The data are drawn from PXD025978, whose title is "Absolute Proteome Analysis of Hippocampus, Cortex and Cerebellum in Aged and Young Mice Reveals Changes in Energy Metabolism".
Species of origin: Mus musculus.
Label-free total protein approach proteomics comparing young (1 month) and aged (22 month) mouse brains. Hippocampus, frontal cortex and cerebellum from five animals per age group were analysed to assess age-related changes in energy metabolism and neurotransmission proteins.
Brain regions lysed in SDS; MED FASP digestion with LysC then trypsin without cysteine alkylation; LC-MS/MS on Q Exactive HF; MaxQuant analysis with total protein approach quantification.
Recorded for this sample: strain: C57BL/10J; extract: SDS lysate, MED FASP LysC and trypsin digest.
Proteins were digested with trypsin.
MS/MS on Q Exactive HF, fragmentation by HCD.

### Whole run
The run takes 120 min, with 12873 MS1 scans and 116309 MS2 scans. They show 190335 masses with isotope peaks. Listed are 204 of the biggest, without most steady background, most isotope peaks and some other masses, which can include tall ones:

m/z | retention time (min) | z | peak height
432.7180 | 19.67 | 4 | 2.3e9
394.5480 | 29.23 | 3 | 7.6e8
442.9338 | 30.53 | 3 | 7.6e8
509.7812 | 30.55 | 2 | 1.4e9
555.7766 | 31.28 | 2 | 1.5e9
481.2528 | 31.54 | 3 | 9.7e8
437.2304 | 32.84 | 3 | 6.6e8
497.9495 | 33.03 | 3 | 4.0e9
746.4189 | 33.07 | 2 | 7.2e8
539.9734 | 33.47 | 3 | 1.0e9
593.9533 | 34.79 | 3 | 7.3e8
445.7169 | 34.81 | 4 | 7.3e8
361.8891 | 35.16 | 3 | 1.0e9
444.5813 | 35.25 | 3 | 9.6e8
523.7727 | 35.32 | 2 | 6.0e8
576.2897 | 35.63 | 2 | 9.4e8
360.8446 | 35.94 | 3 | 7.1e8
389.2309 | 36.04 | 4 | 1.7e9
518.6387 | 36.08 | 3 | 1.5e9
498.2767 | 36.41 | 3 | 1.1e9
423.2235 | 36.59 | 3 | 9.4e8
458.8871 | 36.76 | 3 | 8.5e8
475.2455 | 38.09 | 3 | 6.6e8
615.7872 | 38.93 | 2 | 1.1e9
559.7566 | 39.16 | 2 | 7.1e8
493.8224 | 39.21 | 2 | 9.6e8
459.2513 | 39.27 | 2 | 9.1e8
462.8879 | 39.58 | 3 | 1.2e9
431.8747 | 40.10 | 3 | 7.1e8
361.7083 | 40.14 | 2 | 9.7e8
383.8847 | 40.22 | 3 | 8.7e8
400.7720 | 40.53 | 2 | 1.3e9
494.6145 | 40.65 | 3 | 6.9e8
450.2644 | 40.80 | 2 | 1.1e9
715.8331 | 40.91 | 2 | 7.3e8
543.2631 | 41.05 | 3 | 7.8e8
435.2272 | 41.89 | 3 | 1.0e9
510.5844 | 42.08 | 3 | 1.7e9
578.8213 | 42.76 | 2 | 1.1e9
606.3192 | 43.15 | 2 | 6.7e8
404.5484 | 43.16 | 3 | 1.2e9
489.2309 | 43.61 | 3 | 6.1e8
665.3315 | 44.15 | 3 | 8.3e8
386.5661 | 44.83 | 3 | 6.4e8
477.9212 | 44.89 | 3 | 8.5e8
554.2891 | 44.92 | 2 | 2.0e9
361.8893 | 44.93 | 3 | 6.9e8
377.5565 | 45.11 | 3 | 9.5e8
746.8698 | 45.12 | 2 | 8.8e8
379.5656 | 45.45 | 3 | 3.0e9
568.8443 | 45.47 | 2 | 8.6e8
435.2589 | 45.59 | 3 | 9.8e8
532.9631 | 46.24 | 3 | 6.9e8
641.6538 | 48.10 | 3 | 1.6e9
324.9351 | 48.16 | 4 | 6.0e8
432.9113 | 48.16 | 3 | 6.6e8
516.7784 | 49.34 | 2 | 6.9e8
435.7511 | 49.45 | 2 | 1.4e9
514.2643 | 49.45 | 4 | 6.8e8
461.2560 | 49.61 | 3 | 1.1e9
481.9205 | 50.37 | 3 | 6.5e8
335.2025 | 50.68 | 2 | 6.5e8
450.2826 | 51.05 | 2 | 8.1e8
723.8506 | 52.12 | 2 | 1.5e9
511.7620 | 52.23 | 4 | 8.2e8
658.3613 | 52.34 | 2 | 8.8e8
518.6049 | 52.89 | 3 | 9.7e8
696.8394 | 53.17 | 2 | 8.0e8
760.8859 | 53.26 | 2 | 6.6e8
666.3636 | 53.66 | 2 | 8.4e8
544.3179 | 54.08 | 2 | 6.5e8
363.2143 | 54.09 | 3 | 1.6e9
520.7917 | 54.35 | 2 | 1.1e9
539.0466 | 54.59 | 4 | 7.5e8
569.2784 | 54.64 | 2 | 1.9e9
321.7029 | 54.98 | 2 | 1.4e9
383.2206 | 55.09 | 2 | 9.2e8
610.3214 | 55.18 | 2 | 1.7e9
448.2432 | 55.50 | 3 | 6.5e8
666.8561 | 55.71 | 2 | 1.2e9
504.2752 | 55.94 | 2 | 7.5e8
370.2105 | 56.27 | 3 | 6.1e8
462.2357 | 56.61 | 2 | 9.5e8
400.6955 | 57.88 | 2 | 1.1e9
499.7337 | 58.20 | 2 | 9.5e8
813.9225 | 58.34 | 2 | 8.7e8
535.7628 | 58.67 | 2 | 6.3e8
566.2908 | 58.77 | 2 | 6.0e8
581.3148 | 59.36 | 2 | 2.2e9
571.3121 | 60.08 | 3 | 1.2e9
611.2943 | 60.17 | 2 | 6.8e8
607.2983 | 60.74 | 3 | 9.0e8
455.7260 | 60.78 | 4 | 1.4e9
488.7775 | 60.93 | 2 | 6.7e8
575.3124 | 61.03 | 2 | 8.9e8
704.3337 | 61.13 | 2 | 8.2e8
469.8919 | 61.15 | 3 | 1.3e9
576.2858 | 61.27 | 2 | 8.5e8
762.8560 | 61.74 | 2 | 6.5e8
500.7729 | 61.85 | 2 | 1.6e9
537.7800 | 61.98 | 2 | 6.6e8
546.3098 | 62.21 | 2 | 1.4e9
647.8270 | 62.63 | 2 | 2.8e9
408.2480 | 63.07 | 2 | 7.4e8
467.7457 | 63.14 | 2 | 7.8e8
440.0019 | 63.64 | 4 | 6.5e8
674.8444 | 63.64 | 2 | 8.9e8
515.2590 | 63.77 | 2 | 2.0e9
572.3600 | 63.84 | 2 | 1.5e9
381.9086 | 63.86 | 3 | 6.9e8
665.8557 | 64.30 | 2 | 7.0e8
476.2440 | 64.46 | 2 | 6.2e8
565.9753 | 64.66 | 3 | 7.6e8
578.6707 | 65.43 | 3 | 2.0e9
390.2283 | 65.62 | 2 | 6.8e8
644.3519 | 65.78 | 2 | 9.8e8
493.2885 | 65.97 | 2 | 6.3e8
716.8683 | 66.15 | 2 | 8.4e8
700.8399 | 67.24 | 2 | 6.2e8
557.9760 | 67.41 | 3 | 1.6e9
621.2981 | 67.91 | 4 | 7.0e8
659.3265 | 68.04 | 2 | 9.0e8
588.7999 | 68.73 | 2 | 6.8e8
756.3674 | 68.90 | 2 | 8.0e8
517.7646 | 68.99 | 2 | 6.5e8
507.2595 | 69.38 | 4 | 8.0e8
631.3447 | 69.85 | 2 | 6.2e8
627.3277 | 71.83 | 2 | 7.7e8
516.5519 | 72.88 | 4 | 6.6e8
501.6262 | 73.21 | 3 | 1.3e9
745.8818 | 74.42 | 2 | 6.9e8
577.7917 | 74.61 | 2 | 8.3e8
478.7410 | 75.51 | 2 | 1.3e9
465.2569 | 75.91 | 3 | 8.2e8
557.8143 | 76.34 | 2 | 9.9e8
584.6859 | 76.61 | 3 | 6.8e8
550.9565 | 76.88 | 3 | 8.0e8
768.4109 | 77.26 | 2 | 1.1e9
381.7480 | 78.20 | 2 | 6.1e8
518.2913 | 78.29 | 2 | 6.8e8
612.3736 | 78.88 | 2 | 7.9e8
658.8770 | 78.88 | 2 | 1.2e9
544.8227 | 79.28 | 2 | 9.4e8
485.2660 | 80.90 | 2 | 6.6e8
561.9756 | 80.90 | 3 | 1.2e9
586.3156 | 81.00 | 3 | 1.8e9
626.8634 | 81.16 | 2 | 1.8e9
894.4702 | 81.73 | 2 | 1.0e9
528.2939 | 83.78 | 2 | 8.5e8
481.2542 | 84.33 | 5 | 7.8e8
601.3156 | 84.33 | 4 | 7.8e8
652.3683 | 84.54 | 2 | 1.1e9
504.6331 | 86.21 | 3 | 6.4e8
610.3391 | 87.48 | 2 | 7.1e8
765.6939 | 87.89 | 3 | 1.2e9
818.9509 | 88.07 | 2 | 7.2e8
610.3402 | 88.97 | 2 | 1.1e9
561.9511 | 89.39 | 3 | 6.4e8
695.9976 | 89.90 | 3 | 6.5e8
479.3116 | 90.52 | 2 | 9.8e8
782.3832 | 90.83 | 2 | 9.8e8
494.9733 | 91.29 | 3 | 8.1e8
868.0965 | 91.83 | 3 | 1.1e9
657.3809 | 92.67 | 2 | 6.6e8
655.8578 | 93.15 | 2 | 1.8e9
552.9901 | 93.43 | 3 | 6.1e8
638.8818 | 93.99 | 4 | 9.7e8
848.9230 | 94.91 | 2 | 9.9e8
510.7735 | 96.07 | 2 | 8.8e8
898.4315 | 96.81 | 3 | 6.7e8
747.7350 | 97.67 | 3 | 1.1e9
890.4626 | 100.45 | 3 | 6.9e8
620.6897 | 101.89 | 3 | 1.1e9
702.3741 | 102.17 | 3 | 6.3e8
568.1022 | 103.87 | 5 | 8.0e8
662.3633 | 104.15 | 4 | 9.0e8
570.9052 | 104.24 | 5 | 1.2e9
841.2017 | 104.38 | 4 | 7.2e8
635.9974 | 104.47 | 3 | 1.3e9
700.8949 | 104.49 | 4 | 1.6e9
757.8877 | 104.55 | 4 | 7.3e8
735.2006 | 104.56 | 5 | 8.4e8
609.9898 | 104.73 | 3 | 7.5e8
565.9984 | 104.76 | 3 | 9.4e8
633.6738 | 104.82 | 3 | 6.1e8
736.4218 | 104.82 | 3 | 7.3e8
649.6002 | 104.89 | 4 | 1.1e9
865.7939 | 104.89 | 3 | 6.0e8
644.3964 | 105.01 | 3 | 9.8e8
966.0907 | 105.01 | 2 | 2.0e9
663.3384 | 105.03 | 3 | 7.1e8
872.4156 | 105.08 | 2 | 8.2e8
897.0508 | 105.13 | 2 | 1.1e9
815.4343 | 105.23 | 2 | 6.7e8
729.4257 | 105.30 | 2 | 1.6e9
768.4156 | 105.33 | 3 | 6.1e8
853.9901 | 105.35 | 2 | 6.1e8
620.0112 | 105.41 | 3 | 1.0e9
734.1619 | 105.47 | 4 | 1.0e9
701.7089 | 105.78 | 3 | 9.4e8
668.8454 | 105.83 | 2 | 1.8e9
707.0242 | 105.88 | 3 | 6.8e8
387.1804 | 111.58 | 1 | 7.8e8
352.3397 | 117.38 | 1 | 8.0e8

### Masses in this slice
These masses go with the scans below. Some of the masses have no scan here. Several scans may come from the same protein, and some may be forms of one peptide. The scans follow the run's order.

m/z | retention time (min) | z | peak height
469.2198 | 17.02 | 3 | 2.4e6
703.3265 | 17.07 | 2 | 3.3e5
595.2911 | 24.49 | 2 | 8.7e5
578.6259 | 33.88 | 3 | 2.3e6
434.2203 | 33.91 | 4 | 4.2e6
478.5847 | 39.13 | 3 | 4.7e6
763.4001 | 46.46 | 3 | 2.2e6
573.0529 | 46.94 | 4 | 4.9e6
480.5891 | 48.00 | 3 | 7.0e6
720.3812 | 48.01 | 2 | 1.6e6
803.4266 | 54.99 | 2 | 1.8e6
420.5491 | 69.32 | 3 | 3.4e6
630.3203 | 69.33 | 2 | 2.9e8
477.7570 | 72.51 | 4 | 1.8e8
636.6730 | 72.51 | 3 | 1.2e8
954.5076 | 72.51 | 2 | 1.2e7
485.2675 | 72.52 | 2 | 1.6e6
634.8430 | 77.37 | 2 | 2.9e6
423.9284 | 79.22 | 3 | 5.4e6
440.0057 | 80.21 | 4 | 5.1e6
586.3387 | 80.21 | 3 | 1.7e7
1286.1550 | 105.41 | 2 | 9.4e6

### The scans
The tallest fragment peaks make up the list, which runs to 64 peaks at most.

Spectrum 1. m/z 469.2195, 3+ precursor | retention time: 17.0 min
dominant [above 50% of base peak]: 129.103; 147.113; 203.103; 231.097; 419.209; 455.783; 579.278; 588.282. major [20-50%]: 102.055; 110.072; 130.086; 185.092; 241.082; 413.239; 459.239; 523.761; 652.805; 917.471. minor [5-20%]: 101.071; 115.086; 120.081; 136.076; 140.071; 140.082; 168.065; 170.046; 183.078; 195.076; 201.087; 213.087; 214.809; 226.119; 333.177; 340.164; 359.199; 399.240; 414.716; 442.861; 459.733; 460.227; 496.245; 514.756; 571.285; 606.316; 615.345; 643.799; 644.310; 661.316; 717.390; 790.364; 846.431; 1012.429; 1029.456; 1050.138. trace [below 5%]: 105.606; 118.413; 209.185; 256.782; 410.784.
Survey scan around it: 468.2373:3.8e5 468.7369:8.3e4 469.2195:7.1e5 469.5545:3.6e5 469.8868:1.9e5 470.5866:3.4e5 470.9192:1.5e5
Fragment assignments: y1 (147.113); y3 (333.177); y6 (717.390); y6(2+) (359.199); y7 (846.431); y8 (917.471); y8(2+) (459.239); y9(2+) (523.761); y10(2+) (588.282); y11(2+) (652.805); b2 (231.097); y1-H2O (129.103); y1-NH3 (130.086); y7-H2O(2+) (414.716); y9-H2O(2+) (514.756); y10-H2O(2+) (579.278); y11-H2O(2+) (643.799); b2-H2O (213.087); a2 (203.103); internal EA-H2O (183.078); internal EA (201.087); imm. E (102.055)
Top candidate: TEEEAEVREGEK
Confidence: secure

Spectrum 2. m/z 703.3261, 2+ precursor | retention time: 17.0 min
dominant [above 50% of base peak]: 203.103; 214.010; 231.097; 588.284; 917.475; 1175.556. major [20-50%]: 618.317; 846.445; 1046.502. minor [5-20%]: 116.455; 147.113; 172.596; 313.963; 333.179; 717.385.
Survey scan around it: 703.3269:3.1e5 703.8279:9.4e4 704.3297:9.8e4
The same neutral mass as scan 1, in a different charge state and at about the same time. The peaks in common include that scan's b2, y1, y3, y6, y7, y8 and y10(2+).
Fragment assignments: y1 (147.113); y3 (333.179); y5 (618.317); y6 (717.385); y7 (846.445); y8 (917.475); y9 (1046.502); y10 (1175.556); y10(2+) (588.284); b2 (231.097); a2 (203.103)
Top candidate: TEEEAEVREGEK
Confidence: secure

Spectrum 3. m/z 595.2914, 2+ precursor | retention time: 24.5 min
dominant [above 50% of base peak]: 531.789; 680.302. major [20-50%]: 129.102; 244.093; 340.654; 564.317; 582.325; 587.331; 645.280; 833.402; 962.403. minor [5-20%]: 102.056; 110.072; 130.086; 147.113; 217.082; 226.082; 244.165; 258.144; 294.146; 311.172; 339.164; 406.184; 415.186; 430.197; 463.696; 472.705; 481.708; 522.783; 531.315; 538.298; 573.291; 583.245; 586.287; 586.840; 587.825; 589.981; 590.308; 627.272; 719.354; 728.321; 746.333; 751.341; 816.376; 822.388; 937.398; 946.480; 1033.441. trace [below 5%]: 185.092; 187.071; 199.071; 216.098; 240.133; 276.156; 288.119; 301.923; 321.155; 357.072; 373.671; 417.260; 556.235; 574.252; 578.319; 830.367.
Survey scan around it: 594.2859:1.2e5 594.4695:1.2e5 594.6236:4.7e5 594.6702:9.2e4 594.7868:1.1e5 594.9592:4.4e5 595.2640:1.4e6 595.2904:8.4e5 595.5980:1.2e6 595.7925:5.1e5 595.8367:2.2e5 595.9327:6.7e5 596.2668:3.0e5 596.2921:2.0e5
Fragment assignments: y1 (147.113); y2 (276.156); y6 (719.354); y7 (833.402); y8 (946.480); b2 (244.093); y1-H2O (129.102); y1-NH3 (130.086); y2-H2O (258.144); y7-NH3 (816.376); b2-H2O (226.082); b3-H2O (339.164); a1 (102.056); a2 (216.098); prec-H2O(2+) (586.287)
Top candidate: ENINSQEVEK
Confidence: secure

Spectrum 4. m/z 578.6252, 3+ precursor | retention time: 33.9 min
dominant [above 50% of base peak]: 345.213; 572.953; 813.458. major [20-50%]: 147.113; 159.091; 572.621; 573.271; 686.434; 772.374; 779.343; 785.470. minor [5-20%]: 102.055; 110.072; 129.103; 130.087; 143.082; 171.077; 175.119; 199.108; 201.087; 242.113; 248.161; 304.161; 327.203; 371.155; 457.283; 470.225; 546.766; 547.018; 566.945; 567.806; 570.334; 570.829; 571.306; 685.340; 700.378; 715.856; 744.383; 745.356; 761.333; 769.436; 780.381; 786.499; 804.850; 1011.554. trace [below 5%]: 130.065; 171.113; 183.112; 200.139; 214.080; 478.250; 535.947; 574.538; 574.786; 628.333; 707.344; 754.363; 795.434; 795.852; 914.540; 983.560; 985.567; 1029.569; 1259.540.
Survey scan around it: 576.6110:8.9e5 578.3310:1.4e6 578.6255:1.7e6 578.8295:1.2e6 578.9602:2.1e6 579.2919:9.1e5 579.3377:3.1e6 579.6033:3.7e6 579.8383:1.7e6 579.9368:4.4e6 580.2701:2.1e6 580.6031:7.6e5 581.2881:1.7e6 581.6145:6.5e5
Fragment assignments: y1 (175.119); y2 (304.161); y8(2+) (567.806); b11(2+) (715.856); b12(2+) (780.381); y11-NH3(2+) (745.356); b11-NH3(2+) (707.344); a2 (200.139); prec-H2O(3+) (572.621); prec-NH3(3+) (572.953); imm. E (102.055)
Top candidate: QVENERRELFEER
Confidence: probable
Further peaks fit a co-eluting peptide: WRVENSWGEDHGHK (3+, m/z 579.60): y1 (147.113); y4 (478.250); b5 (685.340); b6 (772.374); y7 (779.343); b10 (1259.540)

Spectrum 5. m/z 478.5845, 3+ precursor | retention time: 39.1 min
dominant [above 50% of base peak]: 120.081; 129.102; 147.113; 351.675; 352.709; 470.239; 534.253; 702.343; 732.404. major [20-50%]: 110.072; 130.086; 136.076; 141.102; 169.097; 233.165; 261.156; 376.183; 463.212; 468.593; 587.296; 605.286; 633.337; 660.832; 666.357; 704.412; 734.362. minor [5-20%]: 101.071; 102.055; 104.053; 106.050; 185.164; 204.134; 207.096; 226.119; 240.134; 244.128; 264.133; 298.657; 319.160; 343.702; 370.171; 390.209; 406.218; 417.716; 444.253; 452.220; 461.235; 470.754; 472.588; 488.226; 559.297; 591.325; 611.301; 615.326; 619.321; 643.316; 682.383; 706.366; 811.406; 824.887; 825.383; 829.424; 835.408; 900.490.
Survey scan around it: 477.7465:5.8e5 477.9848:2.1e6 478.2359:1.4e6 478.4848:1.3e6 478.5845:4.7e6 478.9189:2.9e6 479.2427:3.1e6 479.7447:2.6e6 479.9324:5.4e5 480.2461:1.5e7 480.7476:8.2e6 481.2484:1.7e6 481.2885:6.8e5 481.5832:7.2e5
Fragment assignments: y1 (147.113); y3 (319.160); y4 (376.183); y5 (463.212); y6 (534.253); y7 (605.286); y8 (702.343); y8(2+) (351.675); y12(2+) (587.296); y13(2+) (660.832); b2 (261.156); b5 (633.337); b6 (732.404); b8 (900.490); y1-H2O (129.102); y1-NH3 (130.086); y2-H2O (244.128); b5-H2O (615.326); a2 (233.165); a6 (704.412); prec-H2O(3+) (472.588); internal PA-CO (141.102); internal PA (169.097); internal PAA (240.134); imm. E (102.055); imm. F (120.081)
Top candidate: LFERSVPAASGGDK
Confidence: secure

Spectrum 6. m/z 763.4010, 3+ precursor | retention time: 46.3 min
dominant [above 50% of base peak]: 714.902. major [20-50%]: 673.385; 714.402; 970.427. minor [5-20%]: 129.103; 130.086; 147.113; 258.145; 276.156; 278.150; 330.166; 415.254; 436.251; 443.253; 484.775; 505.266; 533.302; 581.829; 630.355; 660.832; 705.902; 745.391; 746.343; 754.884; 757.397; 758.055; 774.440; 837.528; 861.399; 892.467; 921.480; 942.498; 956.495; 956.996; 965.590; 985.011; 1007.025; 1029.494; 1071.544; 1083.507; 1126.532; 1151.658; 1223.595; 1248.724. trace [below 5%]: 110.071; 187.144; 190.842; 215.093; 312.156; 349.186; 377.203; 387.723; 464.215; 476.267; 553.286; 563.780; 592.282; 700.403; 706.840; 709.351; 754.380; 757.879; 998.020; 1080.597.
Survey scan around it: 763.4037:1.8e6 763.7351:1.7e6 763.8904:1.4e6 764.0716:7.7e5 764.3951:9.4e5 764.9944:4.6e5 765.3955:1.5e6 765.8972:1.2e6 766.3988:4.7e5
Fragment assignments: y1 (147.113); y2 (276.156); y3 (377.203); y5 (505.266); y9 (861.399); y11 (1029.494); y12 (1126.532); y12(2+) (563.780); y13 (1223.595); y14(2+) (660.832); y15(2+) (709.351); y16(2+) (757.879); b6 (774.440); b6(2+) (387.723); b7(2+) (436.251); b8(2+) (484.775); b9(2+) (533.302); b10(2+) (581.829); b11(2+) (630.355); b13(2+) (714.402); b17(2+) (892.467); b19(2+) (956.495); b20(2+) (1007.025); b21(2+) (1071.544); y1-H2O (129.103); y1-NH3 (130.086); y2-H2O (258.145); b8-NH3(2+) (476.267); b20-H2O(2+) (998.020); prec-H2O(3+) (757.397); b19(2+)+i (956.996)
Top candidate: RSRVFQPPPPPPAPSGDGATEK
Confidence: secure

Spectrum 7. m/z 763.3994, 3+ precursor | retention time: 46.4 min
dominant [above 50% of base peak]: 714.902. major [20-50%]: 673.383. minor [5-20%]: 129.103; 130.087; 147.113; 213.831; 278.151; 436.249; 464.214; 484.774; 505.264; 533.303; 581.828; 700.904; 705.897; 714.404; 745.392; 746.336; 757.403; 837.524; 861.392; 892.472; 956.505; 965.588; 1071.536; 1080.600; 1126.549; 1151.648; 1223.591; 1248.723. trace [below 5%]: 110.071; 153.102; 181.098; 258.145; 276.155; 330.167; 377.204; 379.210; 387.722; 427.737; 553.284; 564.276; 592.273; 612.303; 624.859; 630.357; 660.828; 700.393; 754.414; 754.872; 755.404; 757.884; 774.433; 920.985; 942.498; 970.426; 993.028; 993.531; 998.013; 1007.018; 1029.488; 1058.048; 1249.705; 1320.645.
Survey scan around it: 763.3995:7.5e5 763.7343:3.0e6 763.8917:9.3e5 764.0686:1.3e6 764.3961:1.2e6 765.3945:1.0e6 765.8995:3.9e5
The same precursor as scan 6 and at about the same time. Recurring here: that scan's y3, y5, y9, y11, y12, y13, y14(2+) and y16(2+).
Fragment assignments: y1 (147.113); y2 (276.155); y3 (377.204); y5 (505.264); y9 (861.392); y11 (1029.488); y12 (1126.549); y13 (1223.591); y13(2+) (612.303); y14 (1320.645); y14(2+) (660.828); y16(2+) (757.884); b6 (774.433); b6(2+) (387.722); b7(2+) (436.249); b8(2+) (484.774); b9(2+) (533.303); b10(2+) (581.828); b11(2+) (630.357); b13(2+) (714.404); b17(2+) (892.472); b18(2+) (920.985); b19(2+) (956.505); b20(2+) (1007.018); b21(2+) (1071.536); y1-H2O (129.103); y1-NH3 (130.087); y2-H2O (258.145); y8-H2O (746.336); y21-NH3(2+) (1058.048); b6-NH3(2+) (379.210); b7-NH3(2+) (427.737); b13-NH3(2+) (705.897); b14-NH3(2+) (754.414); b20-H2O(2+) (998.013); prec-H2O(3+) (757.403)
Top candidate: RSRVFQPPPPPPAPSGDGATEK
Confidence: secure

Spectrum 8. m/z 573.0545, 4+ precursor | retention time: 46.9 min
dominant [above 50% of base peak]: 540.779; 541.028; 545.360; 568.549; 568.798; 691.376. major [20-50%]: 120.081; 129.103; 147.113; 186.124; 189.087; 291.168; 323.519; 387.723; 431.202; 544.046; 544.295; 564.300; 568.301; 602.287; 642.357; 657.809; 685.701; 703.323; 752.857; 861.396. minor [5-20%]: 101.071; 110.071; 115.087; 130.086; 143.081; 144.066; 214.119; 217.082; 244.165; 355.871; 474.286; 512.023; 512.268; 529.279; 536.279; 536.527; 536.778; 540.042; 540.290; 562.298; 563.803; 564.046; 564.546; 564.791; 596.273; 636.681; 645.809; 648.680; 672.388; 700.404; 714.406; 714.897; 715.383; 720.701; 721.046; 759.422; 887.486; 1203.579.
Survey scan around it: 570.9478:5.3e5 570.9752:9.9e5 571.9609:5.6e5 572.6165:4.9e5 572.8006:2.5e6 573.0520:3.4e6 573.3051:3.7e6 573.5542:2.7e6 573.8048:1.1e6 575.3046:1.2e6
Fragment assignments: y1 (147.113); y9 (861.396); y9(2+) (431.202); b6(2+) (387.723); b7(3+) (291.168); b8(3+) (323.519); b9(3+) (355.871); b13(2+) (714.406); y1-H2O (129.103); y1-NH3 (130.086); prec-H2O(4+) (568.301); prec-NH3(4+) (568.549); imm. Q (101.071); imm. F (120.081); prec-NH3(4+)+i (568.798)
Top candidate: RSRVFQPPPPPPAPSGDGATEK at M+1
Confidence: uncertain

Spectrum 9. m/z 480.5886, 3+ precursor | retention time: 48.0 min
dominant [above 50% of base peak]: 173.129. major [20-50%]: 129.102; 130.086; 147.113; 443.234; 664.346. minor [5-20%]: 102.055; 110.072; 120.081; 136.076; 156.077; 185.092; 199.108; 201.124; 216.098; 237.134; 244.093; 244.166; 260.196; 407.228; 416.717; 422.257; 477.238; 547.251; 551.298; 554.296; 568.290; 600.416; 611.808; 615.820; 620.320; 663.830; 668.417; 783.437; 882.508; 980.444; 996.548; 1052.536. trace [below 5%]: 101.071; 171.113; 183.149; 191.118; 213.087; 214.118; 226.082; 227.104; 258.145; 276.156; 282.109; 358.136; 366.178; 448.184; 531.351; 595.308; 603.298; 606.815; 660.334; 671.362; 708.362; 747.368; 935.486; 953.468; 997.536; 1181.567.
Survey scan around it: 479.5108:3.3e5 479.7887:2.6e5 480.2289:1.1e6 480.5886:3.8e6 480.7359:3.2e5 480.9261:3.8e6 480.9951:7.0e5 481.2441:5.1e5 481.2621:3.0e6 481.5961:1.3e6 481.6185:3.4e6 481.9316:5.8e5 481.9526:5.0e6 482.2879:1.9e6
Fragment assignments: y1 (147.113); y2 (260.196); y5 (531.351); y7 (783.437); y8 (882.508); y9 (996.548); y11(2+) (620.320); b2 (201.124); y1-H2O (129.102); y1-NH3 (130.086); y10-H2O(2+) (554.296); y11-NH3(2+) (611.808); a2 (173.129); internal NEN (358.136); imm. E (102.055); imm. H (110.072)
Top candidate: SLNENVDHSALLK
Confidence: secure

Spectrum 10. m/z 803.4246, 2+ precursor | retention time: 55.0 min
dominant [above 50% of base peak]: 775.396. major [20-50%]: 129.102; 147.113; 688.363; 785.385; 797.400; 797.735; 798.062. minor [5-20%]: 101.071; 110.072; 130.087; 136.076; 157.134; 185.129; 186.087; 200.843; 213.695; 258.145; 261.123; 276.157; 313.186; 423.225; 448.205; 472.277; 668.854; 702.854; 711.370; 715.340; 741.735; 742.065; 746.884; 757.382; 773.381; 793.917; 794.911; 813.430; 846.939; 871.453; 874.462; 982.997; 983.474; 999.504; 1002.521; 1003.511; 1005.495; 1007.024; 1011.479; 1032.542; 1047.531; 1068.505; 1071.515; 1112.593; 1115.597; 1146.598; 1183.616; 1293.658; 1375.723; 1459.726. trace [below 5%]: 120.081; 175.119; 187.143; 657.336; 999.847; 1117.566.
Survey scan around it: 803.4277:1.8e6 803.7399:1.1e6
Fragment assignments: y1 (147.113); y2 (276.157); y3 (423.225); y9 (1047.531); y10 (1146.598); y11 (1293.658); y12(2+) (711.370); y13(2+) (746.884); b2 (185.129); b3 (313.186); b11 (1183.616); b13 (1459.726); y1-H2O (129.102); y1-NH3 (130.087); y2-H2O (258.145); y12-NH3(2+) (702.854); b12-NH3(2+) (657.336); a2 (157.134); prec-NH3(2+) (794.911); imm. Q (101.071); imm. F (120.081)
Top candidate: LAQFVARNGPEFEK
Confidence: secure

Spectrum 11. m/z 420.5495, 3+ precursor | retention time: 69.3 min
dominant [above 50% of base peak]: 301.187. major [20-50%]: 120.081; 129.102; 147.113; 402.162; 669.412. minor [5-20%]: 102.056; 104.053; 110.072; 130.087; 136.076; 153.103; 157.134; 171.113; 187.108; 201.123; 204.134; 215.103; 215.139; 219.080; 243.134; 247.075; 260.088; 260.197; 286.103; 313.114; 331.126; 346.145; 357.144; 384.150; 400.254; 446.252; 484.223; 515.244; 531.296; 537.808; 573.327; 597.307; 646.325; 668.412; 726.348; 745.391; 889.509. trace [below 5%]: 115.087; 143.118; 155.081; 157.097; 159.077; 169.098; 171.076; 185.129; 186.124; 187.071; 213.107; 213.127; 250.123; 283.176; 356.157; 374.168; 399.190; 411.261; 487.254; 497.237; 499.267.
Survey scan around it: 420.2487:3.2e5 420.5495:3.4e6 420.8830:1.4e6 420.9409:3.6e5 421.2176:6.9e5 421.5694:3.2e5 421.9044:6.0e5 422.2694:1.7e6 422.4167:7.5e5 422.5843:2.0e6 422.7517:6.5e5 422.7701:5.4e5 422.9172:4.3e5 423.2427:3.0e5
Fragment assignments: y1 (147.113); y2 (204.134); y3 (301.187); y4 (400.254); y5 (531.296); y6 (646.325); y7 (745.391); b3 (260.088); b4 (331.126); b5 (402.162); b6 (515.244); y1-H2O (129.102); y1-NH3 (130.087); y2-H2O (186.124); y2-NH3 (187.108); y3-H2O (283.176); b4-H2O (313.114); b5-H2O (384.150); b6-H2O (497.237); a5 (374.168); a6 (487.254); internal PG (155.081); internal AI-CO (157.134); internal DA-CO (159.077); internal AI (185.129); internal DA (187.071); internal VD (215.103); internal DM-CO (219.080); internal DM (247.075); internal VDM (346.145); imm. M (104.053)
Top candidate: SGDAAIVDMVPGK
Confidence: secure

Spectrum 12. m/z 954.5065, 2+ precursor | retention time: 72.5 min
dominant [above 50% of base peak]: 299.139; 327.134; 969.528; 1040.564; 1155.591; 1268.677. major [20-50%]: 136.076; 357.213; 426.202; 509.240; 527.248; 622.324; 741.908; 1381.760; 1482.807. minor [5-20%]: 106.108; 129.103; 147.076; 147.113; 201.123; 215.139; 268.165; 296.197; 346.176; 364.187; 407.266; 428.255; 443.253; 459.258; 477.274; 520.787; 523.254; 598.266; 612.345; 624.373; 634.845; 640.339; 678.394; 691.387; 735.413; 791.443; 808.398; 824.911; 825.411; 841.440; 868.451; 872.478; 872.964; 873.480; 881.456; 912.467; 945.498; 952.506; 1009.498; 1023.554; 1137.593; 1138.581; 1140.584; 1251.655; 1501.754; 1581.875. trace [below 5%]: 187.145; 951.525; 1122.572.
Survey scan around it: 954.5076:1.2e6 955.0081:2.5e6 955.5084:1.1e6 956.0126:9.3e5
Fragment assignments: y1 (147.113); y3 (407.266); y5 (678.394); y7 (872.478); y8 (969.528); y9 (1040.564); y9(2+) (520.787); y10 (1155.591); y11 (1268.677); y11(2+) (634.845); y12 (1381.760); y12(2+) (691.387); y13 (1482.807); y13(2+) (741.908); y14 (1581.875); y14(2+) (791.443); b2 (327.134); b3 (426.202); b4 (527.248); b5 (640.339); b7 (868.451); b13 (1501.754); b14(2+) (824.911); b15(2+) (881.456); y1-H2O (129.103); y8-H2O (951.525); y8-NH3 (952.506); y10-H2O (1137.593); y11-NH3 (1251.655); b4-H2O (509.240); b5-H2O (622.324); b6-H2O (735.413); a2 (299.139); a5 (612.345); prec-H2O(2+) (945.498); internal TI-CO (187.145); internal VT (201.123); internal TI (215.139); internal YVT-H2O (346.176); internal YVT (364.187); internal TIID (443.253); internal YVTI (477.274); imm. Y (136.076); b14(2+)+i (825.411)
Top candidate: YYVTIIDAPGHRDFIK
Confidence: secure

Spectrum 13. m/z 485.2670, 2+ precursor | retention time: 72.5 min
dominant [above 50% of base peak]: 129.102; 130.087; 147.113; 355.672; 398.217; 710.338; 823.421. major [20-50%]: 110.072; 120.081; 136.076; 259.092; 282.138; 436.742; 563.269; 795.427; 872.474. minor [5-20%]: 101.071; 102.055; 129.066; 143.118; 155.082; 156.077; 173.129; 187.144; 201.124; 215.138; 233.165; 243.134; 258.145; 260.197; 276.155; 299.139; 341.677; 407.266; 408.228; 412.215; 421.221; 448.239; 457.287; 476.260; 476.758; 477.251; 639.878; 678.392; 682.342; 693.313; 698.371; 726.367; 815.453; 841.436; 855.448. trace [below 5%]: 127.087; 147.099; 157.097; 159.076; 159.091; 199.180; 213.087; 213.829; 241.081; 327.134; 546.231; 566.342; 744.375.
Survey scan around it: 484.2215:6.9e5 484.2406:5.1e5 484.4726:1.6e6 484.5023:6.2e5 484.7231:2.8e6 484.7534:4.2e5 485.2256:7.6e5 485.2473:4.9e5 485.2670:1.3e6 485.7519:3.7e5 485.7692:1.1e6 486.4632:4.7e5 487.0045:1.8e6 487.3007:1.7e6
Relative to scan 12, the neutral mass is about 938.48 Da lighter. The two peak together, so the shorter may have broken off the longer in the ion source. The peaks in common include scan 12's y1, y3, y5 and y7. Moved by the same mass, divided by the ion's charge: that scan's b13 to 563.269 (b5 here), b14(2+) to 355.672 (b6(2+) here), b15(2+) to 412.215 (b7(2+) here).
Fragment assignments: y1 (147.113); y2 (260.197); y3 (407.266); y5 (678.392); y6 (815.453); y6(2+) (408.228); y7 (872.474); y7(2+) (436.742); b2 (155.082); b4 (448.239); b5 (563.269); b5(2+) (282.138); b6 (710.338); b6(2+) (355.672); b7 (823.421); b7(2+) (412.215); y1-H2O (129.102); y1-NH3 (130.087); y7-NH3 (855.448); b6-NH3 (693.313); a2 (127.087); a6 (682.342); a7 (795.427); prec-H2O(2+) (476.260); prec-NH3(2+) (476.758); imm. H (110.072); imm. F (120.081)
Top candidate: PGHRDFIK
Confidence: secure

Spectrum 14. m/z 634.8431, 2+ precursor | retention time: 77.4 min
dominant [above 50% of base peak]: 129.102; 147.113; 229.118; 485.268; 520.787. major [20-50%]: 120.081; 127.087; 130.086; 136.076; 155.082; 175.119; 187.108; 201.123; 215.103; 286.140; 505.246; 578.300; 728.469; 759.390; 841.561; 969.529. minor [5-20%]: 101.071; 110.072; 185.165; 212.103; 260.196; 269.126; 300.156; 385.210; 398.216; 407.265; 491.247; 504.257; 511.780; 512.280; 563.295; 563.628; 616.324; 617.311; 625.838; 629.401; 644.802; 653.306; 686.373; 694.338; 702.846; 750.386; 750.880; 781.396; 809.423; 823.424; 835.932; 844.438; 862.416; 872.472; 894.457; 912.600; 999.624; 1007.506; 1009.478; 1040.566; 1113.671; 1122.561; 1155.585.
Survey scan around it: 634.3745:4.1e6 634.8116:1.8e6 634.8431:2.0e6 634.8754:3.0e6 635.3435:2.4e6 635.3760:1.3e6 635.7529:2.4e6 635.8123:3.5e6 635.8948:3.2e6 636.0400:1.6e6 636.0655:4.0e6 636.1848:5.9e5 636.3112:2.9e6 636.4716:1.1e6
Relative to scan 13, this peptide measures about 299.15 Da heavier. Shared peaks include scan 13's y1, y2, y3 and y7. Moved by the same mass, divided by the ion's charge: scan 13's b5 to 862.416 (b8 here), b6 to 1009.478 (b9 here), b6(2+) to 505.246 (b9(2+) here), b7 to 1122.561 (b10 here).
Fragment assignments: y1 (147.113); y2 (260.196); y3 (407.265); y7 (872.472); y8 (969.529); y8(2+) (485.268); y9 (1040.566); y9(2+) (520.787); y10 (1155.585); y10(2+) (578.300); b2 (229.118); b3 (300.156); b8 (862.416); b9 (1009.478); b9(2+) (505.246); b10 (1122.561); y1-H2O (129.102); y1-NH3 (130.086); y9-H2O(2+) (511.780); a2 (201.123); prec-H2O(2+) (625.838); internal PG-CO (127.087); internal PG (155.082); imm. H (110.072); imm. F (120.081); y9-H2O(2+)+i (512.280)
Top candidate: IDAPGHRDFIK
Confidence: secure

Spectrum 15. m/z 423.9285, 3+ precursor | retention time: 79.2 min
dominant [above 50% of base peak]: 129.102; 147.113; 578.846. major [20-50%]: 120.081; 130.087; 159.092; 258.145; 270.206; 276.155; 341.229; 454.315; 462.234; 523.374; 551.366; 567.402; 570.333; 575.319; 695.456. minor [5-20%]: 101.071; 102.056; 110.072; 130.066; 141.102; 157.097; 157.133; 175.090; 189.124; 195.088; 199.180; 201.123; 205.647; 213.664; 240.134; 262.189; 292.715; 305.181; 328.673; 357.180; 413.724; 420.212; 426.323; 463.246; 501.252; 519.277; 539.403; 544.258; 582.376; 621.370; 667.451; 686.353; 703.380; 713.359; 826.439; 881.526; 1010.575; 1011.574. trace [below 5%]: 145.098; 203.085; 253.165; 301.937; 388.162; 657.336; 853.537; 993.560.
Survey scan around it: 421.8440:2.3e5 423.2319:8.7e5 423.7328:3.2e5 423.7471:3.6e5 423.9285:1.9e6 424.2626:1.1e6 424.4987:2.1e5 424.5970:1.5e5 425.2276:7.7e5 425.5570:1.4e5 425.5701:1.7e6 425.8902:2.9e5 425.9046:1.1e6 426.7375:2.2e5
Fragment assignments: y1 (147.113); y2 (276.155); y3 (462.234); y4 (575.319); y5 (703.380); y9(2+) (578.846); b3 (341.229); b4 (454.315); b5 (567.402); b6 (695.456); y1-H2O (129.102); y1-NH3 (130.087); y2-H2O (258.145); y5-NH3 (686.353); y9-NH3(2+) (570.333); a2 (157.133); a5 (539.403); imm. Q (101.071); imm. E (102.056); imm. W (159.092)
Top candidate: IARLLQLWEK
Confidence: secure

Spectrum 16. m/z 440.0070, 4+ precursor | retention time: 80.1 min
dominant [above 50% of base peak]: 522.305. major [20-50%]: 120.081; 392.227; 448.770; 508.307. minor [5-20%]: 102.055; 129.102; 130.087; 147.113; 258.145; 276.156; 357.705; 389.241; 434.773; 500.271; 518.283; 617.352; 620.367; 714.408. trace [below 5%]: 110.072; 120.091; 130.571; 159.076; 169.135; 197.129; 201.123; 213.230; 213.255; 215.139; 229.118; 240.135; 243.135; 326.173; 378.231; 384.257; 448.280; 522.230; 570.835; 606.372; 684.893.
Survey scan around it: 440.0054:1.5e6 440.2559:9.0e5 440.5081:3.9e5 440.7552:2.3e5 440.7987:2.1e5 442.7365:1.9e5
Fragment assignments: y1 (147.113); y2 (276.156); y3 (389.241); y4 (518.283); y5 (617.352); y6 (714.408); y6(2+) (357.705); b6(2+) (392.227); b7(2+) (448.770); b8(2+) (522.305); b9(2+) (570.835); b10(2+) (620.367); b11(2+) (684.893); y1-H2O (129.102); y1-NH3 (130.087); y2-H2O (258.145); y4-H2O (500.271); b2-NH3(2+) (120.081); internal PV-CO (169.135); internal PV (197.129); internal VE-CO (201.123); internal LE-CO (215.139); internal VE (229.118); internal LE (243.135); internal PVE (326.173); imm. E (102.055)
Top candidate: RVERLELFPVELEK
Confidence: secure

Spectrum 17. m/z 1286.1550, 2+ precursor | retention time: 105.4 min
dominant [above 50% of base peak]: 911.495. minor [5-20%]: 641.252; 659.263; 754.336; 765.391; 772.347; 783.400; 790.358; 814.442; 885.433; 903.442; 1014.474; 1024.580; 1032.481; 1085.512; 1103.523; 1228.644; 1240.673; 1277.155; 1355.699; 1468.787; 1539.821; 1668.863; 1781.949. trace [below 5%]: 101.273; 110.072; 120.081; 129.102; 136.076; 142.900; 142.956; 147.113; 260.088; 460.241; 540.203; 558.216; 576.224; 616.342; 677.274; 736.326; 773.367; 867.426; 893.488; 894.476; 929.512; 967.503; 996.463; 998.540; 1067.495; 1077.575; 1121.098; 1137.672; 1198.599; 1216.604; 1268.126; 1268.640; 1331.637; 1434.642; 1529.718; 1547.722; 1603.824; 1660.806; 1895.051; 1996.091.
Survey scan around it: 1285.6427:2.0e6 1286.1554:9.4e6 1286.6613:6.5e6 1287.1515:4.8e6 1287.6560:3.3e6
Fragment assignments: y1 (147.113); y4 (460.241); y5 (616.342); y7 (814.442); y8 (911.495); y9 (1024.580); y10 (1137.672); y11 (1240.673); y12 (1355.699); y13 (1468.787); y14 (1539.821); y15 (1668.863); y16 (1781.949); y18 (1996.091); y18(2+) (998.540); y20(2+) (1077.575); y21(2+) (1121.098); y24(2+) (1228.644); b3 (260.088); b7 (576.224); b8 (677.274); b9 (790.358); b10 (903.442); b11 (1032.481); b12 (1103.523); b13 (1216.604); b14 (1331.637); b15 (1434.642); b16 (1547.722); b17 (1660.806); y1-H2O (129.102); y8-H2O (893.488); y8-NH3 (894.476); b7-H2O (558.216); b8-H2O (659.263); b9-H2O (772.347); b10-H2O (885.433); b11-H2O (1014.474); b12-H2O (1085.512); b13-H2O (1198.599); b16-H2O (1529.718); prec-H2O(2+) (1277.155)
Top candidate: DGSASGTTLLEALDCILPPTRPTDK
Confidence: secure

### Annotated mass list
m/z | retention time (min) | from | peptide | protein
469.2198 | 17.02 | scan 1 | TEEEAEVREGEK | Pnn
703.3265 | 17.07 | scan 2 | TEEEAEVREGEK | Pnn
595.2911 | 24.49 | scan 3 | ENINSQEVEK | Pnn
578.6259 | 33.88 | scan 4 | QVENERRELFEER | Pnn
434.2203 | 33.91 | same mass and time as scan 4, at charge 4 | QVENERRELFEER | Pnn
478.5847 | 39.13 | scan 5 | LFERSVPAASGGDK | Ppp1r9b
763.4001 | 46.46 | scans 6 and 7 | RSRVFQPPPPPPAPSGDGATEK | Ppp1r9b
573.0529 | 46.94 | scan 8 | RSRVFQPPPPPPAPSGDGATEK at M+1 (uncertain) | Ppp1r9b, if the peptide is right
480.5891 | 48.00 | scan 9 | SLNENVDHSALLK | Ppp1r9b
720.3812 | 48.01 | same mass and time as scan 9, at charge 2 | SLNENVDHSALLK | Ppp1r9b
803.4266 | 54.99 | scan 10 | LAQFVARNGPEFEK | Cherp
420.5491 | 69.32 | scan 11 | SGDAAIVDMVPGK | Eef1a1
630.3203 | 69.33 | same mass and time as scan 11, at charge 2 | SGDAAIVDMVPGK | Eef1a1
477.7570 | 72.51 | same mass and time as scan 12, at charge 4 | YYVTIIDAPGHRDFIK | Eef1a1
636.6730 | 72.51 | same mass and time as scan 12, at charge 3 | YYVTIIDAPGHRDFIK | Eef1a1
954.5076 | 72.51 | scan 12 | YYVTIIDAPGHRDFIK | Eef1a1
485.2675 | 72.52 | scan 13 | PGHRDFIK | Eef1a1 (or a close relative)
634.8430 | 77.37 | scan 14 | IDAPGHRDFIK | Eef1a1 (or a close relative)
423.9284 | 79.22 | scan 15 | IARLLQLWEK | Cherp
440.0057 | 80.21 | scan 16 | RVERLELFPVELEK | Ppp1r9b
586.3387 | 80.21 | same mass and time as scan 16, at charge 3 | RVERLELFPVELEK | Ppp1r9b
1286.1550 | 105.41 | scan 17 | DGSASGTTLLEALDCILPPTRPTDK | Eef1a1

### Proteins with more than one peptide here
- Scans 1, 2, 3 and 4: 3 peptides of Pinin (Pnn, O35691). These scans cover residues 186-198, 365-376 and 446-455 of its 725 residues.
- Scans 5, 6, 7, 9 and 16: 4 peptides of Neurabin-2 (Ppp1r9b, Q6R891). These scans cover residues 100-112, 150-163, 247-268 and 488-501 of its 817 residues. Scan 8 may belong here too.
- Scans 10 and 15: 2 peptides of Calcium homeostasis endoplasmic reticulum protein (Cherp, Q8CGZ0). These scans cover residues 19-32 and 260-269 of its 936 residues.
- Scans 11, 12, 13, 14 and 17: 5 peptides of Elongation factor 1-alpha 1 (Eef1a1, P10126). These scans cover residues 85-100, 220-244 and 396-408 of its 462 residues. 2 of the peptides could also come from a close relative.